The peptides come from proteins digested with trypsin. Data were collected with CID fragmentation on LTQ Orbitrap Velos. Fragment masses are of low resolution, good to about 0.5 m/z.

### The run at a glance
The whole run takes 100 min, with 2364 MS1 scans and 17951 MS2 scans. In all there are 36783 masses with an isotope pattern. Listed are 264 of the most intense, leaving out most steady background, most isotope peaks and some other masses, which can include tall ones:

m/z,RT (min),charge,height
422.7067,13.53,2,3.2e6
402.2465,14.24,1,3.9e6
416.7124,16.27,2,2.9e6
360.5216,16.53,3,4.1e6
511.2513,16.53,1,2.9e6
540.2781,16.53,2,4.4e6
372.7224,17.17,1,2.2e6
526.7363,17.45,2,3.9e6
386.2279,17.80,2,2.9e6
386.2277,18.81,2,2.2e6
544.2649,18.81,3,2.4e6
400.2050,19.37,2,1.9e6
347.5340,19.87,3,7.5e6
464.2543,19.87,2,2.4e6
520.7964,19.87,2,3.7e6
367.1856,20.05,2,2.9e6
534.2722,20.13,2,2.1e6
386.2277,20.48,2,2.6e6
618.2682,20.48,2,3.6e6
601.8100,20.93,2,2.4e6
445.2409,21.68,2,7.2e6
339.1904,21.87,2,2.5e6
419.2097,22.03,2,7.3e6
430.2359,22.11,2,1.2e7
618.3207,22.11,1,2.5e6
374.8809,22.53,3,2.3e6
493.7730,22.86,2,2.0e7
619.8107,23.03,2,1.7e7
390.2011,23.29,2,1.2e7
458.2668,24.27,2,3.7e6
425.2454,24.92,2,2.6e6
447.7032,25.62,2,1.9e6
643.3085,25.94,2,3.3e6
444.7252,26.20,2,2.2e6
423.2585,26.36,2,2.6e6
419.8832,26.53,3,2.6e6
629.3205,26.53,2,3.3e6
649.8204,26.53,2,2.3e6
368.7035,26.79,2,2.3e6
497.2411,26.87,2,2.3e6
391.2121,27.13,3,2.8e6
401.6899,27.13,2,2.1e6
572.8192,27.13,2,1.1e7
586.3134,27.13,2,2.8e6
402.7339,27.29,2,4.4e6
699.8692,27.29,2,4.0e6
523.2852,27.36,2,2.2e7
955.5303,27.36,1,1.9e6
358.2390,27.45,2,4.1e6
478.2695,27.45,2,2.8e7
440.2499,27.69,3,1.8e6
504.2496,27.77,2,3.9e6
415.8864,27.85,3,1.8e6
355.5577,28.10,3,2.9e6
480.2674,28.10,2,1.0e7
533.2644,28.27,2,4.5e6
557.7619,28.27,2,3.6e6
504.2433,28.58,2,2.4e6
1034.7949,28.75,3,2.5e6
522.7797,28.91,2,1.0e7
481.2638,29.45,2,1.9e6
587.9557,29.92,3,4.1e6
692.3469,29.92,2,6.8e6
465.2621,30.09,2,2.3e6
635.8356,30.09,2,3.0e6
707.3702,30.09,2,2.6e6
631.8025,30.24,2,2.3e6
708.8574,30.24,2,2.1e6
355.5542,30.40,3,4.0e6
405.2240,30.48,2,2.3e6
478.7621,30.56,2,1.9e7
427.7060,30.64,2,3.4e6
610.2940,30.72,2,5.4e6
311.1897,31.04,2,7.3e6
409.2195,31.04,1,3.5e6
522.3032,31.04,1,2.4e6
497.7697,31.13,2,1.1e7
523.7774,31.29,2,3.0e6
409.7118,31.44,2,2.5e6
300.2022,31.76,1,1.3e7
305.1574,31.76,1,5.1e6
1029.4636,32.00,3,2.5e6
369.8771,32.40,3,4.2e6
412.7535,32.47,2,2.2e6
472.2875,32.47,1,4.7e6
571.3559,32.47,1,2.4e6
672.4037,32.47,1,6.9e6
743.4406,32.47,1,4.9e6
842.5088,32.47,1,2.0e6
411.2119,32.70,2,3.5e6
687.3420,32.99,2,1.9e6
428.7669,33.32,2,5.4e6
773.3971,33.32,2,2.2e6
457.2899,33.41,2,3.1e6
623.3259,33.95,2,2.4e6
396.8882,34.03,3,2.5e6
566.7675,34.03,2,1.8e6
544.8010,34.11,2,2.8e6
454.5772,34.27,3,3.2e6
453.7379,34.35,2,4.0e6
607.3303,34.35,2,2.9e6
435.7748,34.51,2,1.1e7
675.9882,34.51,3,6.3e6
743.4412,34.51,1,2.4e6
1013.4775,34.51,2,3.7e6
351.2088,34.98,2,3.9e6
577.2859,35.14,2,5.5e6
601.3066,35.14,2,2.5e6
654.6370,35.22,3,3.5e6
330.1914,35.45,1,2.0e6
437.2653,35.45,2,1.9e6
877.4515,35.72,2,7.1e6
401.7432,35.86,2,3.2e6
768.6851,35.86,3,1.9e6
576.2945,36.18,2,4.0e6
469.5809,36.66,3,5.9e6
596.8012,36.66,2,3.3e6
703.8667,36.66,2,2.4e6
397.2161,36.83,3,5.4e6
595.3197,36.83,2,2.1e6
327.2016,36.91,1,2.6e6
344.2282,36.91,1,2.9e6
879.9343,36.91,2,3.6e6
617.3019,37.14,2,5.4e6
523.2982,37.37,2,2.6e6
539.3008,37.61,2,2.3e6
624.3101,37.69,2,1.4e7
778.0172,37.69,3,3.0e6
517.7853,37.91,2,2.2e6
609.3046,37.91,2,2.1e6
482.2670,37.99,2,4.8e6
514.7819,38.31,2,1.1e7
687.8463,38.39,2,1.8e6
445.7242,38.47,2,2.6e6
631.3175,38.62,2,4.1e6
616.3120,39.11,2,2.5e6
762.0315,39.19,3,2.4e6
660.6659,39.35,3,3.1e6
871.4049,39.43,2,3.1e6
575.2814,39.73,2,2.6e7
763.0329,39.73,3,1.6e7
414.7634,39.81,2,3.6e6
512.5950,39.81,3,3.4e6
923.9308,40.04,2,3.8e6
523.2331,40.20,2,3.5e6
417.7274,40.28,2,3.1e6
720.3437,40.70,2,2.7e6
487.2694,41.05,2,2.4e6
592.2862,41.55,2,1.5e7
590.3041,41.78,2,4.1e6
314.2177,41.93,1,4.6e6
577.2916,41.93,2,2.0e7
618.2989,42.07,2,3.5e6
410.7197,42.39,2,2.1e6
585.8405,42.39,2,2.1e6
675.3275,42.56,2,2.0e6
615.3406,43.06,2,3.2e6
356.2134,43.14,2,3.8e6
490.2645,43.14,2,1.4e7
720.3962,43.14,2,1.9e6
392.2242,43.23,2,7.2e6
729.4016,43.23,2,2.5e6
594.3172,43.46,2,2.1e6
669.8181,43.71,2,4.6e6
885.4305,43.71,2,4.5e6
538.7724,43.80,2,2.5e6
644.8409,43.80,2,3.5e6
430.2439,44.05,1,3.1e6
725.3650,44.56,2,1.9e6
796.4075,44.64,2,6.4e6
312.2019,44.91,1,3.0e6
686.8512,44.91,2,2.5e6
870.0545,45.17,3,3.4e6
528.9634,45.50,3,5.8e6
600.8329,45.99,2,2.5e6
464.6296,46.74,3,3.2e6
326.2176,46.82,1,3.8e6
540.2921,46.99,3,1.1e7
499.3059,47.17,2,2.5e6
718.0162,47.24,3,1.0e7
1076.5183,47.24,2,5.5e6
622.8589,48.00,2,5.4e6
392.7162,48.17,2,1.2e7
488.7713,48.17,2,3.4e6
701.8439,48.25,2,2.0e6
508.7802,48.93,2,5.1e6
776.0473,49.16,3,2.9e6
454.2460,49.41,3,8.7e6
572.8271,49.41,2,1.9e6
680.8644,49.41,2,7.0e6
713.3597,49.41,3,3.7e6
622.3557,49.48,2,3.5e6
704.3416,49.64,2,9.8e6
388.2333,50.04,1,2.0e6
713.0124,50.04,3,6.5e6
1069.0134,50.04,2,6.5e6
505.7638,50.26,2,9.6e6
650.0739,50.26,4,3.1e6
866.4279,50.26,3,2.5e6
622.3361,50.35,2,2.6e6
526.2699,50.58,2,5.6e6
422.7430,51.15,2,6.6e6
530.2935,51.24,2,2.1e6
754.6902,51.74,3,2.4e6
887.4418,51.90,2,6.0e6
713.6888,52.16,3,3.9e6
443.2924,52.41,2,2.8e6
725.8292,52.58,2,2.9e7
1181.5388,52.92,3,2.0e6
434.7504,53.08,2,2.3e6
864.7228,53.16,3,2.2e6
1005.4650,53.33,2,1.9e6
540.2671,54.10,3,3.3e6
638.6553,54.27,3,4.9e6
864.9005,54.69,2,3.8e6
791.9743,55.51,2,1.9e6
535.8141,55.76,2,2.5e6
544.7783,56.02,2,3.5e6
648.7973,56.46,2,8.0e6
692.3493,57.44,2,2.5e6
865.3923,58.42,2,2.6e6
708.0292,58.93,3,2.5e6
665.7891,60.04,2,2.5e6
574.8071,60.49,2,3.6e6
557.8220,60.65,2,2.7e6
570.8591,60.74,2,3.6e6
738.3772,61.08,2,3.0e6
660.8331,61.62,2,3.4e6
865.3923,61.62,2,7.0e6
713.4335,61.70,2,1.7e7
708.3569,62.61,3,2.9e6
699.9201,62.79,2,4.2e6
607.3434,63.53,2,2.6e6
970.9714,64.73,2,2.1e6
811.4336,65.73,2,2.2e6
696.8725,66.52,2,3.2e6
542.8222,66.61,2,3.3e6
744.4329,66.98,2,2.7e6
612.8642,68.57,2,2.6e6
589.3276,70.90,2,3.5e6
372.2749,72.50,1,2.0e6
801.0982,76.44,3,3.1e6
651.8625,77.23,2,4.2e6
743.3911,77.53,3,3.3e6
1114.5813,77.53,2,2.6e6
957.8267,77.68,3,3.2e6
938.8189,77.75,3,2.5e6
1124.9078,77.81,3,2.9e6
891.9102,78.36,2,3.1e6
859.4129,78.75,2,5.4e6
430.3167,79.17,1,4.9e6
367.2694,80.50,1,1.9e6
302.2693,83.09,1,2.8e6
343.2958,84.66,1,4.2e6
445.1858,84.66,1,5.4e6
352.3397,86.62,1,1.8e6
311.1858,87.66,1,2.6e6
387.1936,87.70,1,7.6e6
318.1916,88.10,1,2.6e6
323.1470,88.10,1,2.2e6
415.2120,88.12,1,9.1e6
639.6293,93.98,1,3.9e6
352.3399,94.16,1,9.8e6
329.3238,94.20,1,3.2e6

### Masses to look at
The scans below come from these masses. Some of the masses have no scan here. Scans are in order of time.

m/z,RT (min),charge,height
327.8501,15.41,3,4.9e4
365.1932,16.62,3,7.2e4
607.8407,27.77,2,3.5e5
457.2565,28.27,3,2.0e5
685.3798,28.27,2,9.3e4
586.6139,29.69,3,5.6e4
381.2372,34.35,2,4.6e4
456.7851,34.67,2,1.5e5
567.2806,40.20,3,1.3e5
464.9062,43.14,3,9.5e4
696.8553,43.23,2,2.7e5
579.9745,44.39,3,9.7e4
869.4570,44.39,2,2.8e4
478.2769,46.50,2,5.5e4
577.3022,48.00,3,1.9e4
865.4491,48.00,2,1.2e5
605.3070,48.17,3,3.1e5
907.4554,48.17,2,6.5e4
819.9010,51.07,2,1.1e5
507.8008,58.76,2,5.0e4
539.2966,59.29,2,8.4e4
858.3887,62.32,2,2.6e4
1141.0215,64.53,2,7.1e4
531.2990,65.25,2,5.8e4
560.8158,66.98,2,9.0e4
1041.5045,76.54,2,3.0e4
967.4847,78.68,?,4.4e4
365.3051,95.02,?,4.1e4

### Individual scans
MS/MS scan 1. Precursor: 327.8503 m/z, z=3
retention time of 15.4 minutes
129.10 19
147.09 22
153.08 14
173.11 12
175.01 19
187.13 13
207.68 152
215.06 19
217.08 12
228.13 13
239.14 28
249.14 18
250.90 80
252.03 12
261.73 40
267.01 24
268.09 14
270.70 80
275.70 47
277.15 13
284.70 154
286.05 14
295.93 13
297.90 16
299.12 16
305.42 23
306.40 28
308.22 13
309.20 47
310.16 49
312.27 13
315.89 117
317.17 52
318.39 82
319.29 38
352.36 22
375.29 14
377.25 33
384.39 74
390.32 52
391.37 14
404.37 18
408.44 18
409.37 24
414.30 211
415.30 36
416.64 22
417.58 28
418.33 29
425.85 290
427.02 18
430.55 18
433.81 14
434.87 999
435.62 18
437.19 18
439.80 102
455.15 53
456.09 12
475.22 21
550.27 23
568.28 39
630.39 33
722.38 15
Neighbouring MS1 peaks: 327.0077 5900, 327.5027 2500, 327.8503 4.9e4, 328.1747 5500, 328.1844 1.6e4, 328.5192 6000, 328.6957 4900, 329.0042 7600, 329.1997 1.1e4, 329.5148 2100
First choice: ITHSEPGIK - 99%
Assigned peaks:
147.09	y1
317.17	y3
414.30	y4
207.68	y4²⁺
630.39	y6
315.89	y6²⁺
384.39	y7²⁺
434.87	y8²⁺
352.36	b3
568.28	b5
284.70	b5²⁺
418.33	b8²⁺
425.85	y8-H2O²⁺
550.27	b5-H2O
415.30	y4 iso1

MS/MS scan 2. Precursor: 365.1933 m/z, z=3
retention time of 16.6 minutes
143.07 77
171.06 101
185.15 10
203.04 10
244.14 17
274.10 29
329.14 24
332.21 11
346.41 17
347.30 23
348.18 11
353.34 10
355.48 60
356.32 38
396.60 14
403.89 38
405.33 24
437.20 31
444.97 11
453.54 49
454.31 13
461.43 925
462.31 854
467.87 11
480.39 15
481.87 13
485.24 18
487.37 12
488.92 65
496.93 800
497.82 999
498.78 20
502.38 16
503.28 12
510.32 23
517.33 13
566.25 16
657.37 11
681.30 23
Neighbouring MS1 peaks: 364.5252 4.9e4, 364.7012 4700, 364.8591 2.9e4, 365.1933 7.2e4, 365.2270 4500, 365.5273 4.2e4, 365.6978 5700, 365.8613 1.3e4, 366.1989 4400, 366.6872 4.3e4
First choice: VANKDEYVR - 99%
Assigned peaks:
274.10	y2
437.20	y3
681.30	y5
405.33	y6²⁺
497.82	y8²⁺
171.06	b2
329.14	b6²⁺
510.32	b5-H2O
143.07	a2

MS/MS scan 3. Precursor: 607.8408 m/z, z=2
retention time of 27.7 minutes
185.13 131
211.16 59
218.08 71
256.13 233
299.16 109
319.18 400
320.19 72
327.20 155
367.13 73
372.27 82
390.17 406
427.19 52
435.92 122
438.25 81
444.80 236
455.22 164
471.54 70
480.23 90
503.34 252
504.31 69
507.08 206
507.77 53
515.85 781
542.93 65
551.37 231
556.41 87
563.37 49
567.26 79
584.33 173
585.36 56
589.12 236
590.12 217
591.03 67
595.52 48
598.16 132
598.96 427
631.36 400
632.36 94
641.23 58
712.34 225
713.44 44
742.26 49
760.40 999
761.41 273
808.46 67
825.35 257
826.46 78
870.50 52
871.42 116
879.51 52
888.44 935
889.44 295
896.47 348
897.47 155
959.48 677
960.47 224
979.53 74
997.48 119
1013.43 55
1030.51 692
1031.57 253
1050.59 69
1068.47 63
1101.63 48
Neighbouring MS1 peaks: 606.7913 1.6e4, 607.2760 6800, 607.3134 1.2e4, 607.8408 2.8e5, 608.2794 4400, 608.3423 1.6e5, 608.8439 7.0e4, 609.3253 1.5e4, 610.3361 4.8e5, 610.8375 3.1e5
First choice: LAAAQEQLATAK - 99%
Assigned peaks:
218.08	y2
319.18	y3
390.17	y4
503.34	y5
631.36	y6
760.40	y7
888.44	y8
444.80	y8²⁺
959.48	y9
480.23	y9²⁺
1030.51	y10
515.85	y10²⁺
1101.63	y11
551.37	y11²⁺
185.13	b2
256.13	b3
327.20	b4
455.22	b5
584.33	b6
712.34	b7
825.35	b8
896.47	b9
997.48	b10
1068.47	b11
870.50	y8-H2O
871.42	y8-NH3
1013.43	y10-NH3
438.25	b5-NH3
567.26	b6-NH3
808.46	b8-NH3
879.51	b9-NH3
979.53	b10-H2O
1050.59	b11-H2O
299.16	a4
427.19	a5
598.96	p-H2O²⁺
504.31	y5 iso1
585.36	b6 iso1
632.36	y6 iso1
713.44	b7 iso1
761.41	y7 iso1
826.46	b8 iso1
889.44	y8 iso1
897.47	b9 iso1
960.47	y9 iso1
1031.57	y10 iso1

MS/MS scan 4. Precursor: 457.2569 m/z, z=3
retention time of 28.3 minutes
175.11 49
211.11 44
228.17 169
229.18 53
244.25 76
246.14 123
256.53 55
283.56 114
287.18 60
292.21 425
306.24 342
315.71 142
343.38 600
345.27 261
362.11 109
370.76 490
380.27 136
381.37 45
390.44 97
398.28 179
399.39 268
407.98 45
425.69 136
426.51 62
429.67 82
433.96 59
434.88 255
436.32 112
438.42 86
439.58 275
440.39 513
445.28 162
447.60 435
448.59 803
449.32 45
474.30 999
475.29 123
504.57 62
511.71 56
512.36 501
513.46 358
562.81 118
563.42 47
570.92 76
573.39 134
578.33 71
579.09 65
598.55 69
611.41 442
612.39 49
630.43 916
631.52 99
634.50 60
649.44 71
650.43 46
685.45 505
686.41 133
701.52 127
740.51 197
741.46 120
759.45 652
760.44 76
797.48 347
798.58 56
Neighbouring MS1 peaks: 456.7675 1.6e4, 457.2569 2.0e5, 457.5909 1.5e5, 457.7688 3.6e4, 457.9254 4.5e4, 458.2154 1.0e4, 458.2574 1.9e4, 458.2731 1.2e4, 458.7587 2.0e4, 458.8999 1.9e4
First choice: RIQNVEGVEVAR - 99%
Assigned peaks:
175.11	y1
246.14	y2
345.27	y3
474.30	y4
573.39	y5
287.18	y5²⁺
630.43	y6
315.71	y6²⁺
759.45	y7
429.67	y8²⁺
398.28	b3
512.36	b4
611.41	b5
306.24	b5²⁺
740.51	b6
370.76	b6²⁺
797.48	b7
399.39	b7²⁺
448.59	b8²⁺
562.81	b10²⁺
228.17	y2-H2O
390.44	b7-H2O²⁺
380.27	y7²⁺ or b3-H2O
475.29	y4 iso1
631.52	y6 iso1
741.46	b6 iso1
760.44	y7 iso1
798.58	b7 iso1

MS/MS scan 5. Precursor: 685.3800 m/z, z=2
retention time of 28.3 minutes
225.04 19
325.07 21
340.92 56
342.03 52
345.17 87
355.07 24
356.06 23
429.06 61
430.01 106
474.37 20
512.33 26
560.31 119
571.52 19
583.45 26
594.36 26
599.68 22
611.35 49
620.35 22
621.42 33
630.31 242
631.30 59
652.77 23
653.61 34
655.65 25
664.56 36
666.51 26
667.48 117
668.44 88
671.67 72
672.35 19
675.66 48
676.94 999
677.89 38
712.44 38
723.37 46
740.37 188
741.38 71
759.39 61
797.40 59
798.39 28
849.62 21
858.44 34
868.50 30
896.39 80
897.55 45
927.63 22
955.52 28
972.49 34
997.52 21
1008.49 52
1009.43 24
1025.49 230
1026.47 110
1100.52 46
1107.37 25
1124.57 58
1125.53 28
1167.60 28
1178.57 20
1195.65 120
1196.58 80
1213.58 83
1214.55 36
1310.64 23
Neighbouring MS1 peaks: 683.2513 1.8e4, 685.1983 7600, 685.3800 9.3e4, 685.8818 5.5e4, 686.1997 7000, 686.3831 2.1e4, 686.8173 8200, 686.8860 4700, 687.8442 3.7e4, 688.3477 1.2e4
The same neutral mass as scan 4, in a different charge state and at about the same time. Recurring here: scan 4's b5, b6, b7, y3, y4, y6, y7 and y8²⁺.
First choice: RIQNVEGVEVAR - 99%
Assigned peaks:
345.17	y3
474.37	y4
630.31	y6
759.39	y7
858.44	y8
430.01	y8²⁺
972.49	y9
1100.52	y10
1213.58	y11
512.33	b4
611.35	b5
740.37	b6
797.40	b7
896.39	b8
1025.49	b9
1124.57	b10
1195.65	b11
955.52	y9-NH3
594.36	b5-NH3
723.37	b6-NH3
1008.49	b9-NH3
1178.57	b11-NH3
868.50	a8
997.52	a9
1167.60	a11
631.30	y6 iso1
798.39	b7 iso1
897.55	b8 iso1
1009.43	b9-NH3 iso1
1026.47	b9 iso1
1125.53	b10 iso1
1214.55	y11 iso1

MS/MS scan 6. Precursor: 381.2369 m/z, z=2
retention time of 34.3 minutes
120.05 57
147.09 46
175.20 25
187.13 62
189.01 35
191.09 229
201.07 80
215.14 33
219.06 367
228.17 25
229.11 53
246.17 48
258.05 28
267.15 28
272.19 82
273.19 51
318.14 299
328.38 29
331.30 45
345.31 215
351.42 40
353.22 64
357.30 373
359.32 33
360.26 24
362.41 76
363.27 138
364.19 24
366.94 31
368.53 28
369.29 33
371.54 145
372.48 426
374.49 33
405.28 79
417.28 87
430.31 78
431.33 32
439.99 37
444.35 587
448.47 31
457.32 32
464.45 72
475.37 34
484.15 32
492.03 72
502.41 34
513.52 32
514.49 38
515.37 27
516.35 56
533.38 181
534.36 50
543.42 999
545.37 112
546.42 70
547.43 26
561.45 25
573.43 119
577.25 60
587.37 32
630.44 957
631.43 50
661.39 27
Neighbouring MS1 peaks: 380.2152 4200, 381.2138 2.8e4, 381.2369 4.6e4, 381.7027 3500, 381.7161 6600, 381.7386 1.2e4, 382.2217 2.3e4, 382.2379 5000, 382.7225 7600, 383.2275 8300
First choice: FAVVVAR - 70%
Assigned peaks:
175.20	y1
246.17	y2
345.31	y3
444.35	y4
543.42	y5
272.19	y5²⁺
219.06	b2
318.14	b3
417.28	b4
516.35	b5
587.37	b6
228.17	y2-H2O
201.07	b2-H2O
191.09	a2
372.48	p-H2O²⁺

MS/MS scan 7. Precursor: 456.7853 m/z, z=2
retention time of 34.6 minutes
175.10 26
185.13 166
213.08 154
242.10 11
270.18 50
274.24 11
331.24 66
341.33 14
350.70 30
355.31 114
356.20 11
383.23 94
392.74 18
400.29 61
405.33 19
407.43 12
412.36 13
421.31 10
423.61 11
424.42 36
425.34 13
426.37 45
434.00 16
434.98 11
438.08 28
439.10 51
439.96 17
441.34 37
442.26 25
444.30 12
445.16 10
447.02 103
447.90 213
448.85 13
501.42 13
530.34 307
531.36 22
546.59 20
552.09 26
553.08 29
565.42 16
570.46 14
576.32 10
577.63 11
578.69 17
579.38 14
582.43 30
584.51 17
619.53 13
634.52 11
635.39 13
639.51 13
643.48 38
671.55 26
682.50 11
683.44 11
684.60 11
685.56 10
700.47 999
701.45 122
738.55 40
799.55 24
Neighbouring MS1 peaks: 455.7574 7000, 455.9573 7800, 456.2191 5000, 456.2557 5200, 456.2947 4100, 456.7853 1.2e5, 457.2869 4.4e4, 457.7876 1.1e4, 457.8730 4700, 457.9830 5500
First choice: LVGLAQGVR - 99%
Assigned peaks:
175.10	y1
331.24	y3
530.34	y5
643.48	y6
700.47	y7
350.70	y7²⁺
799.55	y8
400.29	y8²⁺
213.08	b2
270.18	b3
383.23	b4
582.43	b6
738.55	b8
441.34	y4-H2O
185.13	a2
355.31	a4
426.37	a5
447.90	p-H2O²⁺
531.36	y5 iso1
701.45	y7 iso1

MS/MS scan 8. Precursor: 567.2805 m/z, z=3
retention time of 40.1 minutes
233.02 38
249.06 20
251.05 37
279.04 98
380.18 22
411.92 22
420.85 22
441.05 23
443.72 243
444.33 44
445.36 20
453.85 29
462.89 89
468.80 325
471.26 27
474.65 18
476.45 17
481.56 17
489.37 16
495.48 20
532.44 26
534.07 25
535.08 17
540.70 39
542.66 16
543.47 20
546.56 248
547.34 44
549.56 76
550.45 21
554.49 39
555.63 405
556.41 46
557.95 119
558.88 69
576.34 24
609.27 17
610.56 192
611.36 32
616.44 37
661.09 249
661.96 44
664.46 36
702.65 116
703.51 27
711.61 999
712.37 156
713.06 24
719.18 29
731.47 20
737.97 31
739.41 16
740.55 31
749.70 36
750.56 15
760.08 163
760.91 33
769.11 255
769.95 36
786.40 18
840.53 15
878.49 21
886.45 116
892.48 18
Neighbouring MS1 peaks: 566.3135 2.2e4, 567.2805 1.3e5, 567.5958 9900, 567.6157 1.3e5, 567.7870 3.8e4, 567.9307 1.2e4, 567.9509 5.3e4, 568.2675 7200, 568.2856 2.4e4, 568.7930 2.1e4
First choice: YDTTQGRFDGDVVVK - 99%
Assigned peaks:
444.33	y4
616.44	y6
731.47	y7
878.49	y8
546.56	y10²⁺
610.56	y11²⁺
661.09	y12²⁺
711.61	y13²⁺
769.11	y14²⁺
279.04	b2
380.18	b3
468.80	y13-H2O³⁺
760.08	y14-H2O²⁺
251.05	a2
702.65	y13-H2O²⁺ or y13-NH3²⁺

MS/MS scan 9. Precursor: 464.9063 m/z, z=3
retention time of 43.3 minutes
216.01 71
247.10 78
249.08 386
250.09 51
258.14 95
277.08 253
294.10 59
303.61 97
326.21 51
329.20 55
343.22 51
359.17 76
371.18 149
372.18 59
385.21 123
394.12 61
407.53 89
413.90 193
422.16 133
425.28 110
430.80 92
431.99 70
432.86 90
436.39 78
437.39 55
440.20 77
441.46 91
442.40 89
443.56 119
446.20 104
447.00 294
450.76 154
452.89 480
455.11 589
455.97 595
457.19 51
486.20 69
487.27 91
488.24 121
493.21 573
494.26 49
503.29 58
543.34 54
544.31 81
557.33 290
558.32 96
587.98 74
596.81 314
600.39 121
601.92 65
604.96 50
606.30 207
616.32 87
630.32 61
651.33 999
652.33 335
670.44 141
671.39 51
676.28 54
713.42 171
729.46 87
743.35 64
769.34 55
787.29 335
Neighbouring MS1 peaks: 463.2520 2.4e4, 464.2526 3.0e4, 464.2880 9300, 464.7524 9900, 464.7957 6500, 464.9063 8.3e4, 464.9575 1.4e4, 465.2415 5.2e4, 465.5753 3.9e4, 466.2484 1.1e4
First choice: VTTLEDQLAQM[Oxidation]K - 99%
Assigned peaks:
294.10	y2
422.16	y3
493.21	y4
606.30	y5
303.61	y5²⁺
425.28	y7²⁺
596.81	y10²⁺
544.31	b5
787.29	b7
394.12	b7²⁺
450.76	b8²⁺
486.20	b9²⁺
277.08	y2-NH3
769.34	b7-H2O
385.21	b7-H2O²⁺
494.26	y4 iso1

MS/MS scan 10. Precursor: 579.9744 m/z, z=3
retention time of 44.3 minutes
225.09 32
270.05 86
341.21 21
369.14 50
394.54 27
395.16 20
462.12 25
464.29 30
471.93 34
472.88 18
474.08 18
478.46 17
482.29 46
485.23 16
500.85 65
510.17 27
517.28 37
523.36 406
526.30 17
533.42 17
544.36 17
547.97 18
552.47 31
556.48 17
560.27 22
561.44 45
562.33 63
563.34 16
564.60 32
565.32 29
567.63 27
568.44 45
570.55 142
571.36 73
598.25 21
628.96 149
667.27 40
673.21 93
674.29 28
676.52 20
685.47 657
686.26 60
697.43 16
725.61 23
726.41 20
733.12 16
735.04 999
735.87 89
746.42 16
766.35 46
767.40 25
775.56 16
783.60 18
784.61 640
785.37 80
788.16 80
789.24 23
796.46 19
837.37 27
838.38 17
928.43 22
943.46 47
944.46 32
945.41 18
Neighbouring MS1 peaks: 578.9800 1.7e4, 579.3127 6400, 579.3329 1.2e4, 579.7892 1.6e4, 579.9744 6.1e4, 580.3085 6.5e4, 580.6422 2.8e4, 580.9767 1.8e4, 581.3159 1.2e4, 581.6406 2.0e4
First choice: GLVVIKPSGVDYDTM[Oxidation]K - 99%
Assigned peaks:
395.16	y3
510.17	y4
673.21	y5
788.16	y6
394.54	y6²⁺
564.60	y10²⁺
628.96	y11²⁺
685.47	y12²⁺
735.04	y13²⁺
784.61	y14²⁺
523.36	y14³⁺
270.05	b3
369.14	b4
482.29	b5
341.21	a4
674.29	y5 iso1
789.24	y6 iso1

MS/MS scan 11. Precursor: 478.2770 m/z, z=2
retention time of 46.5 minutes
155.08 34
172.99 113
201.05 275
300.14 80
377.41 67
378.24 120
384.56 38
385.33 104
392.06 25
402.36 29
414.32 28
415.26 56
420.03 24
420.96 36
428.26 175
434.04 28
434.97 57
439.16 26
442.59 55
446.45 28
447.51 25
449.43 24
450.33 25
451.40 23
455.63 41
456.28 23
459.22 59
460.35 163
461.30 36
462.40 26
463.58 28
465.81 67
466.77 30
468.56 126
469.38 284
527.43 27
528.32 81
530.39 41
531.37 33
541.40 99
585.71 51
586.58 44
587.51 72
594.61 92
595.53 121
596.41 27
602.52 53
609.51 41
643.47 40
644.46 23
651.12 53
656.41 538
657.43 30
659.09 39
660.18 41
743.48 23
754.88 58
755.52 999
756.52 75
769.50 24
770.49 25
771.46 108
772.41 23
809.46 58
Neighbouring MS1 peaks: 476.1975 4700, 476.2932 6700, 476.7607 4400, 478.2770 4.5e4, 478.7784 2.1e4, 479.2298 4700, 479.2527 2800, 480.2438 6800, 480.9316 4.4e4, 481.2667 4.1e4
First choice: AEVDLPAIK - 99%
Assigned peaks:
428.26	y4
541.40	y5
656.41	y6
755.52	y7
378.24	y7²⁺
201.05	b2
300.14	b3
415.26	b4
528.32	b5
809.46	b8
172.99	a2
469.38	p-H2O²⁺
657.43	y6 iso1
756.52	y7 iso1

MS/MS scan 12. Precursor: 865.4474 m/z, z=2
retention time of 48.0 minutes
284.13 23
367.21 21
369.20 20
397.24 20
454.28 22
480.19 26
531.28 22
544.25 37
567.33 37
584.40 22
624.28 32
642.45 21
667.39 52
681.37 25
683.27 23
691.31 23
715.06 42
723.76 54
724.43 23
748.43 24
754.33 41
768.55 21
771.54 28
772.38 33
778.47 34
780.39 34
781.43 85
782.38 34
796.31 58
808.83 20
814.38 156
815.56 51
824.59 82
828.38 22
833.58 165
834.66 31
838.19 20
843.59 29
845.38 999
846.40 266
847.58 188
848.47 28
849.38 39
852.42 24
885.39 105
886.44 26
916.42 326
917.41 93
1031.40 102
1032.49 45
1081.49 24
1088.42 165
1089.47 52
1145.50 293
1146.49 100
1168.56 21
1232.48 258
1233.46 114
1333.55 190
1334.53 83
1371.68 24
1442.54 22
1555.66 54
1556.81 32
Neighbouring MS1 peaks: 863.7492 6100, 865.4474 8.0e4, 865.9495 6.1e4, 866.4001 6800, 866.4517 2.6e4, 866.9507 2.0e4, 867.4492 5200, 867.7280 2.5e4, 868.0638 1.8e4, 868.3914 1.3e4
First choice: IGILTSGGDAPGM[Oxidation]NAAIR - 99%
Assigned peaks:
544.25	y5
691.31	y6
748.43	y7
845.38	y8
916.42	y9
1031.40	y10
1088.42	y11
1145.50	y12
1232.48	y13
1333.55	y14
667.39	y14²⁺
723.76	y15²⁺
780.39	y16²⁺
808.83	y17²⁺
284.13	b3
397.24	b4
642.45	b7
814.38	b9
885.39	b10
1371.68	b15
1442.54	b16
1555.66	b17
828.38	y8-NH3
480.19	b5-H2O
567.33	b6-H2O
624.28	b7-H2O
681.37	b8-H2O
796.31	b9-H2O
1168.56	b13-H2O
369.20	a4
815.56	b9 iso1
846.40	y8 iso1
886.44	b10 iso1
917.41	y9 iso1
1032.49	y10 iso1
1089.47	y11 iso1
1146.49	y12 iso1
1233.46	y13 iso1
1334.53	y14 iso1
1556.81	b17 iso1

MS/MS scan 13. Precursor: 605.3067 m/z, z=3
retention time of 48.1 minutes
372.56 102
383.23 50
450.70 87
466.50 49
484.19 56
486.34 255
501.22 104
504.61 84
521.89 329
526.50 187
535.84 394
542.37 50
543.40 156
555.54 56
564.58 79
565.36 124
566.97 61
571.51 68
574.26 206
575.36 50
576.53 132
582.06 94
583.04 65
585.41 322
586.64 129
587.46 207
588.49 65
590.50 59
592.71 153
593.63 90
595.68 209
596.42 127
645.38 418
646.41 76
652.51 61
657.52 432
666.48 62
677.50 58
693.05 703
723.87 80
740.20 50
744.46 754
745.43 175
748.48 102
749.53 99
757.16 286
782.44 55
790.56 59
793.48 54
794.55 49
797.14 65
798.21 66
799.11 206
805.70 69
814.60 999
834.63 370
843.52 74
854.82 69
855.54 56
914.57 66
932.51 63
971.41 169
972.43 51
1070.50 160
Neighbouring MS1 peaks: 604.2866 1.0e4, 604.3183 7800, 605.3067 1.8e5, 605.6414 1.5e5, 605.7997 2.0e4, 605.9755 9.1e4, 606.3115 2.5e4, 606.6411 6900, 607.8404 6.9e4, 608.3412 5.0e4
First choice: DADQAVYHAVVAEQVAK - 99%
Assigned peaks:
574.26	y5
645.38	y6
744.46	y7
843.52	y8
914.57	y9
526.50	y10²⁺
657.52	y12²⁺
693.05	y13²⁺
757.16	y14²⁺
814.60	y15²⁺
543.40	y15³⁺
501.22	b5
450.70	b8²⁺
971.41	b9
486.34	b9²⁺
1070.50	b10
535.84	b10²⁺
585.41	b11²⁺
799.11	b15²⁺
834.63	b16²⁺
484.19	b5-NH3
576.53	b11-H2O²⁺
575.36	y5 iso1
646.41	y6 iso1
745.43	y7 iso1
972.43	b9 iso1

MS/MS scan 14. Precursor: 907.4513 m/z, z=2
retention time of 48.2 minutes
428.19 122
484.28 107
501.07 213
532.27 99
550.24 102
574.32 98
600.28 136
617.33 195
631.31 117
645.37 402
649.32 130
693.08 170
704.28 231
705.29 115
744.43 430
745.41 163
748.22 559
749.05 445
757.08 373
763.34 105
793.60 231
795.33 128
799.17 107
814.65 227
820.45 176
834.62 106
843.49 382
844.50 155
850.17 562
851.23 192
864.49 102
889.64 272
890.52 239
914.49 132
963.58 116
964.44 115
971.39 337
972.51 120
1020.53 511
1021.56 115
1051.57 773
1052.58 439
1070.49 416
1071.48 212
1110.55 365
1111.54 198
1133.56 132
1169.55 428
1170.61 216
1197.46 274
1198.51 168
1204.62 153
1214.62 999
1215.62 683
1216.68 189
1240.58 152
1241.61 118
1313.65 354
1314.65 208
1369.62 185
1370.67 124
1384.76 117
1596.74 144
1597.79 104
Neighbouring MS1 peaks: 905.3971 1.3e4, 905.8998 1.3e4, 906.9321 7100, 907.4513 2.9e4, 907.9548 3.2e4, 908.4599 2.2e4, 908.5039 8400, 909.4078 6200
Same neutral mass as scan 13, in a different charge state and at about the same time. Recurring here: scan 13's y5, y6, y7, y8, y9, y13²⁺, y14²⁺ and y15²⁺.
First choice: DADQAVYHAVVAEQVAK - 90%
Assigned peaks:
574.32	y5
645.37	y6
744.43	y7
843.49	y8
914.49	y9
1051.57	y10
1214.62	y11
1313.65	y12
1384.76	y13
693.08	y13²⁺
757.08	y14²⁺
814.65	y15²⁺
850.17	y16²⁺
501.07	b5
600.28	b6
763.34	b7
971.39	b9
1070.49	b10
1169.55	b11
1240.58	b12
1369.62	b13
1596.74	b15
834.62	b16²⁺
428.19	y4-NH3
484.28	b5-NH3
745.41	y7 iso1
844.50	y8 iso1
972.51	b9 iso1
1052.58	y10 iso1
1071.48	b10 iso1
1170.61	b11 iso1
1215.62	y11 iso1
1241.61	b12 iso1
1314.65	y12 iso1
1370.67	b13 iso1
1597.79	b15 iso1

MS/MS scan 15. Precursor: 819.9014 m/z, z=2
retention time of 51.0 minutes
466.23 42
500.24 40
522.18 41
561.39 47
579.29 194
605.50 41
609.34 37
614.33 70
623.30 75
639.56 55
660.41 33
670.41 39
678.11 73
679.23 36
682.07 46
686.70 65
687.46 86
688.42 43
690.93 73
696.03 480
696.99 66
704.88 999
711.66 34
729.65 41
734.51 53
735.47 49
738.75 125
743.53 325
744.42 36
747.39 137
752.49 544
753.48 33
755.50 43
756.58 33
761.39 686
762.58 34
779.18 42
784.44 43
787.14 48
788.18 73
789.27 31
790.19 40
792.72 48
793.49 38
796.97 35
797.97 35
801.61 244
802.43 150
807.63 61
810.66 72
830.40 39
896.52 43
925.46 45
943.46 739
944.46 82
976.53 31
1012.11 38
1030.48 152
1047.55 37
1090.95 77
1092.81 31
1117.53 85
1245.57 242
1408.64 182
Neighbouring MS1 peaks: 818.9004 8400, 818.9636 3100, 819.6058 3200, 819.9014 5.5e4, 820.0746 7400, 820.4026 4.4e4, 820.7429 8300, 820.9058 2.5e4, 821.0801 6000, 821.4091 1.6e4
First choice: RVEDNESISSQYLV - 99%
Assigned peaks:
522.18	y4
609.34	y5
896.52	y8
500.24	b4
614.33	b5
743.53	b6
830.40	b7
943.46	b8
1030.48	b9
1117.53	b10
1245.57	b11
1408.64	b12
704.88	b12²⁺
761.39	b13²⁺
925.46	b8-H2O
752.49	b13-H2O²⁺
744.42	b6 iso1
944.46	b8 iso1

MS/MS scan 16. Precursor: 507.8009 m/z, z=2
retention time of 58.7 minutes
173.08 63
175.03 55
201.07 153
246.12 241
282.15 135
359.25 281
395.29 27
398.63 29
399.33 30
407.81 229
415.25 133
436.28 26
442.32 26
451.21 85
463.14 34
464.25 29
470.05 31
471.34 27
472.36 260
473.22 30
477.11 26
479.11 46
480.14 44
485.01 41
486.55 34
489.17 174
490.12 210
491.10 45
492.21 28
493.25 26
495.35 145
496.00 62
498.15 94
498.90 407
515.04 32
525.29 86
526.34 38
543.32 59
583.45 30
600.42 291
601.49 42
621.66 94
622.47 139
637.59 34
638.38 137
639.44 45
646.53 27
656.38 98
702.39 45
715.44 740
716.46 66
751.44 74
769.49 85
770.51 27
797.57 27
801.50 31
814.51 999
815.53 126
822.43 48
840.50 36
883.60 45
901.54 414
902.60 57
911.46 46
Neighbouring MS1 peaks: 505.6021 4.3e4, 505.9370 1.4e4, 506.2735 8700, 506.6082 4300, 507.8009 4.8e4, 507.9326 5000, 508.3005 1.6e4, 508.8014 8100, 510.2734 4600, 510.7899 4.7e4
First choice: ISVDQLLAR - 99%
Assigned peaks:
175.03	y1
246.12	y2
359.25	y3
472.36	y4
600.42	y5
715.44	y6
814.51	y7
407.81	y7²⁺
901.54	y8
451.21	y8²⁺
201.07	b2
415.25	b4
543.32	b5
656.38	b6
769.49	b7
840.50	b8
583.45	y5-NH3
797.57	y7-NH3
883.60	y8-H2O
282.15	b3-H2O
525.29	b5-H2O
638.38	b6-H2O
751.44	b7-H2O
822.43	b8-H2O
173.08	a2
498.90	p-H2O²⁺
473.22	y4 iso1
601.49	y5 iso1
716.46	y6 iso1
770.51	b7 iso1
815.53	y7 iso1
902.60	y8 iso1

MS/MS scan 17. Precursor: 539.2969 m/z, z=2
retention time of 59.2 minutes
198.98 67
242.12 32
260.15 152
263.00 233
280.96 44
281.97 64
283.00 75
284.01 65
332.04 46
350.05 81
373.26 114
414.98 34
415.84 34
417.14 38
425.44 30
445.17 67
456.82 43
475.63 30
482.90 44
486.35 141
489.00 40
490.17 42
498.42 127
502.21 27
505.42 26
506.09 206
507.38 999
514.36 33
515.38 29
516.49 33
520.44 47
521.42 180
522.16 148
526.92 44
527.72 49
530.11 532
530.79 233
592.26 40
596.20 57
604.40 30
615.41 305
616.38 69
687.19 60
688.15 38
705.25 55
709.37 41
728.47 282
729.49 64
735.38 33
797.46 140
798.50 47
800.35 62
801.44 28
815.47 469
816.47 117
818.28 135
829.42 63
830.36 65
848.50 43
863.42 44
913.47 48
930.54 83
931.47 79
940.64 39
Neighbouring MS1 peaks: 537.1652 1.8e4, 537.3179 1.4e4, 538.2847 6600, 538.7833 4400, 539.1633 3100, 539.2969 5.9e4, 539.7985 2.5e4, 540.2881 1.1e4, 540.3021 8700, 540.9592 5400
First choice: M[Oxidation]DSLELILK - 99%
Assigned peaks:
260.15	y2
373.26	y3
486.35	y4
615.41	y5
728.47	y6
815.47	y7
930.54	y8
263.00	b2
350.05	b3
592.26	b5
705.25	b6
818.28	b7
931.47	b8
242.12	y2-H2O
797.46	y7-H2O
332.04	b3-H2O
445.17	b4-H2O
687.19	b6-H2O
800.35	b7-H2O
530.11	p-H2O²⁺
616.38	y5 iso1
729.49	y6 iso1
801.44	b7-H2O iso1
816.47	y7 iso1

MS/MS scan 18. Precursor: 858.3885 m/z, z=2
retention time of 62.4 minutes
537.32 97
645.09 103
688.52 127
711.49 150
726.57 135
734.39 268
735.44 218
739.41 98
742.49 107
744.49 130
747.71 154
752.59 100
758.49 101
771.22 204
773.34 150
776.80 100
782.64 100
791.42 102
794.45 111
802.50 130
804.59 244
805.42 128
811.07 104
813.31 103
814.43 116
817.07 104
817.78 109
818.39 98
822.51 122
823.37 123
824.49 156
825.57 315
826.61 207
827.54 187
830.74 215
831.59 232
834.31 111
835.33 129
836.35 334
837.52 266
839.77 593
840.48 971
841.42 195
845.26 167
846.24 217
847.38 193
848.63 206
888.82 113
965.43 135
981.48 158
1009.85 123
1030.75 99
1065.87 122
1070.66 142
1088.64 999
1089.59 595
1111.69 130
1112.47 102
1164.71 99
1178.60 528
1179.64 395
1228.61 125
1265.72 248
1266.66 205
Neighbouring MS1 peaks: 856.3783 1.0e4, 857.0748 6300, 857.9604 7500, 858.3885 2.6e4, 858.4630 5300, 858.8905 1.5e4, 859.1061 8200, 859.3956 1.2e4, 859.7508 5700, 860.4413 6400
First choice: none found

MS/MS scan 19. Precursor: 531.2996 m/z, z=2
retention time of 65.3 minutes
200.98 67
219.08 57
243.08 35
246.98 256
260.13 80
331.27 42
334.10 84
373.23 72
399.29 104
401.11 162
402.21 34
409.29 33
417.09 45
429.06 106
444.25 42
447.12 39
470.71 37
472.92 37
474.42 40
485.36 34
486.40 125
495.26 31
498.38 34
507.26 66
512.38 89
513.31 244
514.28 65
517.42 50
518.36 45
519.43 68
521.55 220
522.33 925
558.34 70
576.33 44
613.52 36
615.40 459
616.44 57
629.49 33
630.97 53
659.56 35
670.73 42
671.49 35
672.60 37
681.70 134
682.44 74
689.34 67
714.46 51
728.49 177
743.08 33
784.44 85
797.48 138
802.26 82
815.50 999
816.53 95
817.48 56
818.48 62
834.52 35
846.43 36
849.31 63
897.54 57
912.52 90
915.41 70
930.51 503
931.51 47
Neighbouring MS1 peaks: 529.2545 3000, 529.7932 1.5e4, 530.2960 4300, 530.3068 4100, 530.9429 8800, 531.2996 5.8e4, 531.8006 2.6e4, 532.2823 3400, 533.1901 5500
Compared with scan 17, the neutral mass is about 15.99 Da lighter. Shared peaks include scan 17's y2, y3, y4, y5, y6, y7 and y8. Shifted by that mass: that scan's b2 to 246.98, b3 to 334.10, b5 to 576.33, b6 to 689.34, b7 to 802.26.
First choice: MDSLELILK - 99%
Assigned peaks:
260.13	y2
373.23	y3
486.40	y4
615.40	y5
728.49	y6
815.50	y7
930.51	y8
246.98	b2
334.10	b3
447.12	b4
576.33	b5
689.34	b6
802.26	b7
915.41	b8
797.48	y7-H2O
399.29	y7-H2O²⁺
912.52	y8-H2O
429.06	b4-H2O
784.44	b7-H2O
219.08	a2
522.33	p-H2O²⁺
616.44	y5 iso1
816.53	y7 iso1
931.51	y8 iso1

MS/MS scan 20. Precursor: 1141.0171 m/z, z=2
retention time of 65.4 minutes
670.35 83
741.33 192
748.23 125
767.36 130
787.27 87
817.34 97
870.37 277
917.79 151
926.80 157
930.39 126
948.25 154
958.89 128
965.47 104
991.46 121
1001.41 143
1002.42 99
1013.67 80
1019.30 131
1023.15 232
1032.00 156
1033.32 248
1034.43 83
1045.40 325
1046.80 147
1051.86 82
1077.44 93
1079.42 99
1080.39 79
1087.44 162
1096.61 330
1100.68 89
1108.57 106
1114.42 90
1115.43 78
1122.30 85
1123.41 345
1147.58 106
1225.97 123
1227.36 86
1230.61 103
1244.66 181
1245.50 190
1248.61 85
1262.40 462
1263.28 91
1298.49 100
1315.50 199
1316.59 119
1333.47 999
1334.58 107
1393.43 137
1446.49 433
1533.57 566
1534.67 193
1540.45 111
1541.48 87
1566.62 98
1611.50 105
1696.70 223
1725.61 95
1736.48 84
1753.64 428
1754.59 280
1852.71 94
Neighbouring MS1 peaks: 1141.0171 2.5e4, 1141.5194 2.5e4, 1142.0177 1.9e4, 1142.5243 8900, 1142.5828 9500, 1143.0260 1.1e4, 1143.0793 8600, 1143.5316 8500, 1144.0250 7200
First choice: ALDEVGYSIAQTYEANHAEEA - 99%
Assigned peaks:
741.33	y7
870.37	y8
1033.32	y9
1262.40	y11
1333.47	y12
1446.49	y13
1533.57	y14
767.36	y14²⁺
1696.70	y15
1753.64	y16
1852.71	y17
926.80	y17²⁺
748.23	b7
948.25	b9
1019.30	b10
1147.58	b11
1248.61	b12
1725.61	b16
1032.00	b19²⁺
1315.50	y12-H2O
817.34	b8-H2O
930.39	b9-H2O
1001.41	b10-H2O
1096.61	b20²⁺ or y20-H2O²⁺
1002.42	b10-H2O iso1
1034.43	y9 iso1
1263.28	y11 iso1
1316.59	y12-H2O iso1
1334.58	y12 iso1
1534.67	y14 iso1
1754.59	y16 iso1

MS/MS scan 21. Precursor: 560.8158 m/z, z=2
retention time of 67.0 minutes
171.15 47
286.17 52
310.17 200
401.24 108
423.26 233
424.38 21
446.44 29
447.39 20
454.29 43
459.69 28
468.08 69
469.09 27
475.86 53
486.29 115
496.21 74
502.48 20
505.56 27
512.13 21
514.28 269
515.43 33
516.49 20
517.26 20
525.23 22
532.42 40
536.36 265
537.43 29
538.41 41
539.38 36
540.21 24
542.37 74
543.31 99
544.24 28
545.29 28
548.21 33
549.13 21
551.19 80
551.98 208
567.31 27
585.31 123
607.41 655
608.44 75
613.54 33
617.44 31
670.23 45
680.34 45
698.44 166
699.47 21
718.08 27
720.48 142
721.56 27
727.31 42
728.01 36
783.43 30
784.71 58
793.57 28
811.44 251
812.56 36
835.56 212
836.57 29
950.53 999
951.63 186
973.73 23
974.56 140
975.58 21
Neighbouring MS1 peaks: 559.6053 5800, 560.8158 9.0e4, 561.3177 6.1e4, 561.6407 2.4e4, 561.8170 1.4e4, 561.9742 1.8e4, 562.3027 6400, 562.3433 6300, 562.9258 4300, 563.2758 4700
First choice: GIDDIALLYK - 99%
Assigned peaks:
310.17	y2
423.26	y3
536.36	y4
607.41	y5
720.48	y6
835.56	y7
950.53	y8
475.86	y8²⁺
532.42	y9²⁺
171.15	b2
286.17	b3
401.24	b4
514.28	b5
585.31	b6
698.44	b7
811.44	b8
974.56	b9
496.21	b5-H2O
567.31	b6-H2O
680.34	b7-H2O
793.57	b8-H2O
486.29	a5
551.98	p-H2O²⁺
424.38	y3 iso1
515.43	b5 iso1
537.43	y4 iso1
608.44	y5 iso1
699.47	b7 iso1
721.56	y6 iso1
812.56	b8 iso1
836.57	y7 iso1
951.63	y8 iso1
975.58	b9 iso1

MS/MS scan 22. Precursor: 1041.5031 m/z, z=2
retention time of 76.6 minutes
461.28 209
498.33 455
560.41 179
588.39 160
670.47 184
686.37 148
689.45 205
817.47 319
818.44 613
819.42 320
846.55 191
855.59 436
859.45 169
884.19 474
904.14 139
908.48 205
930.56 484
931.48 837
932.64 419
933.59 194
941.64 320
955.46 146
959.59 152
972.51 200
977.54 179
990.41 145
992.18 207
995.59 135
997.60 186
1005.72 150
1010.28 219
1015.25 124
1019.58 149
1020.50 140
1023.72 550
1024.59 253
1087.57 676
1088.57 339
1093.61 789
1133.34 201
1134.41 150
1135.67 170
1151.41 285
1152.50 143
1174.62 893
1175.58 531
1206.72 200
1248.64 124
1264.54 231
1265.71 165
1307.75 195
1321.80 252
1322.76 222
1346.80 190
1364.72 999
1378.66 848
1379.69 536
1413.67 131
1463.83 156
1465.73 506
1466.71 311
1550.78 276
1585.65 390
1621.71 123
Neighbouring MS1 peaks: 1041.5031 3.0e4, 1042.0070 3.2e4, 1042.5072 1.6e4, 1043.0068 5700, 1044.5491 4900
First choice: VTDGPFSGFSGVIEEVNAEK - 99%
Assigned peaks:
461.28	y4
560.41	y5
689.45	y6
818.44	y7
931.48	y8
1087.57	y10
1174.62	y11
1321.80	y12
1378.66	y13
1465.73	y14
855.59	y16²⁺
884.19	y17²⁺
941.64	y18²⁺
992.18	y19²⁺
908.48	b9
995.59	b10
1151.41	b12
1264.54	b13
1621.71	b16
846.55	y16-H2O²⁺
686.37	b7-H2O
977.54	b10-H2O
819.42	y7 iso1
932.64	y8 iso1
1088.57	y10 iso1
1152.50	b12 iso1
1175.58	y11 iso1
1265.71	b13 iso1
1322.76	y12 iso1
1379.69	y13 iso1
1466.71	y14 iso1

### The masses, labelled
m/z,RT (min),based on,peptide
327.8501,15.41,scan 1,ITHSEPGIK
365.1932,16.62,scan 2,VANKDEYVR
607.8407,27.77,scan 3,LAAAQEQLATAK
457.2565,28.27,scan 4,RIQNVEGVEVAR
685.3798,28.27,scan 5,RIQNVEGVEVAR
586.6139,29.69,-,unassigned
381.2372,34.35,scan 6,FAVVVAR (uncertain)
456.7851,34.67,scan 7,LVGLAQGVR
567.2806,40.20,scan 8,YDTTQGRFDGDVVVK
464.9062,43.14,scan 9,VTTLEDQLAQM[Oxidation]K
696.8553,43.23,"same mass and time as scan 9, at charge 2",VTTLEDQLAQM[Oxidation]K
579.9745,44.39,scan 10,GLVVIKPSGVDYDTM[Oxidation]K
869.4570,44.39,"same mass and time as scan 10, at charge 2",GLVVIKPSGVDYDTM[Oxidation]K
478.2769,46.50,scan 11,AEVDLPAIK
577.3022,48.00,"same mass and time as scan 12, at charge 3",IGILTSGGDAPGM[Oxidation]NAAIR
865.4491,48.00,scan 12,IGILTSGGDAPGM[Oxidation]NAAIR
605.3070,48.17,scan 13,DADQAVYHAVVAEQVAK
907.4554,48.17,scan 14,DADQAVYHAVVAEQVAK
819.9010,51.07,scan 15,RVEDNESISSQYLV
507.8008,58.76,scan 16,ISVDQLLAR
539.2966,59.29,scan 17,M[Oxidation]DSLELILK
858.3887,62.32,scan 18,unassigned
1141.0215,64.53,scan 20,ALDEVGYSIAQTYEANHAEEA
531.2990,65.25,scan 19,MDSLELILK
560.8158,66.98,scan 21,GIDDIALLYK
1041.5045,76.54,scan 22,VTDGPFSGFSGVIEEVNAEK
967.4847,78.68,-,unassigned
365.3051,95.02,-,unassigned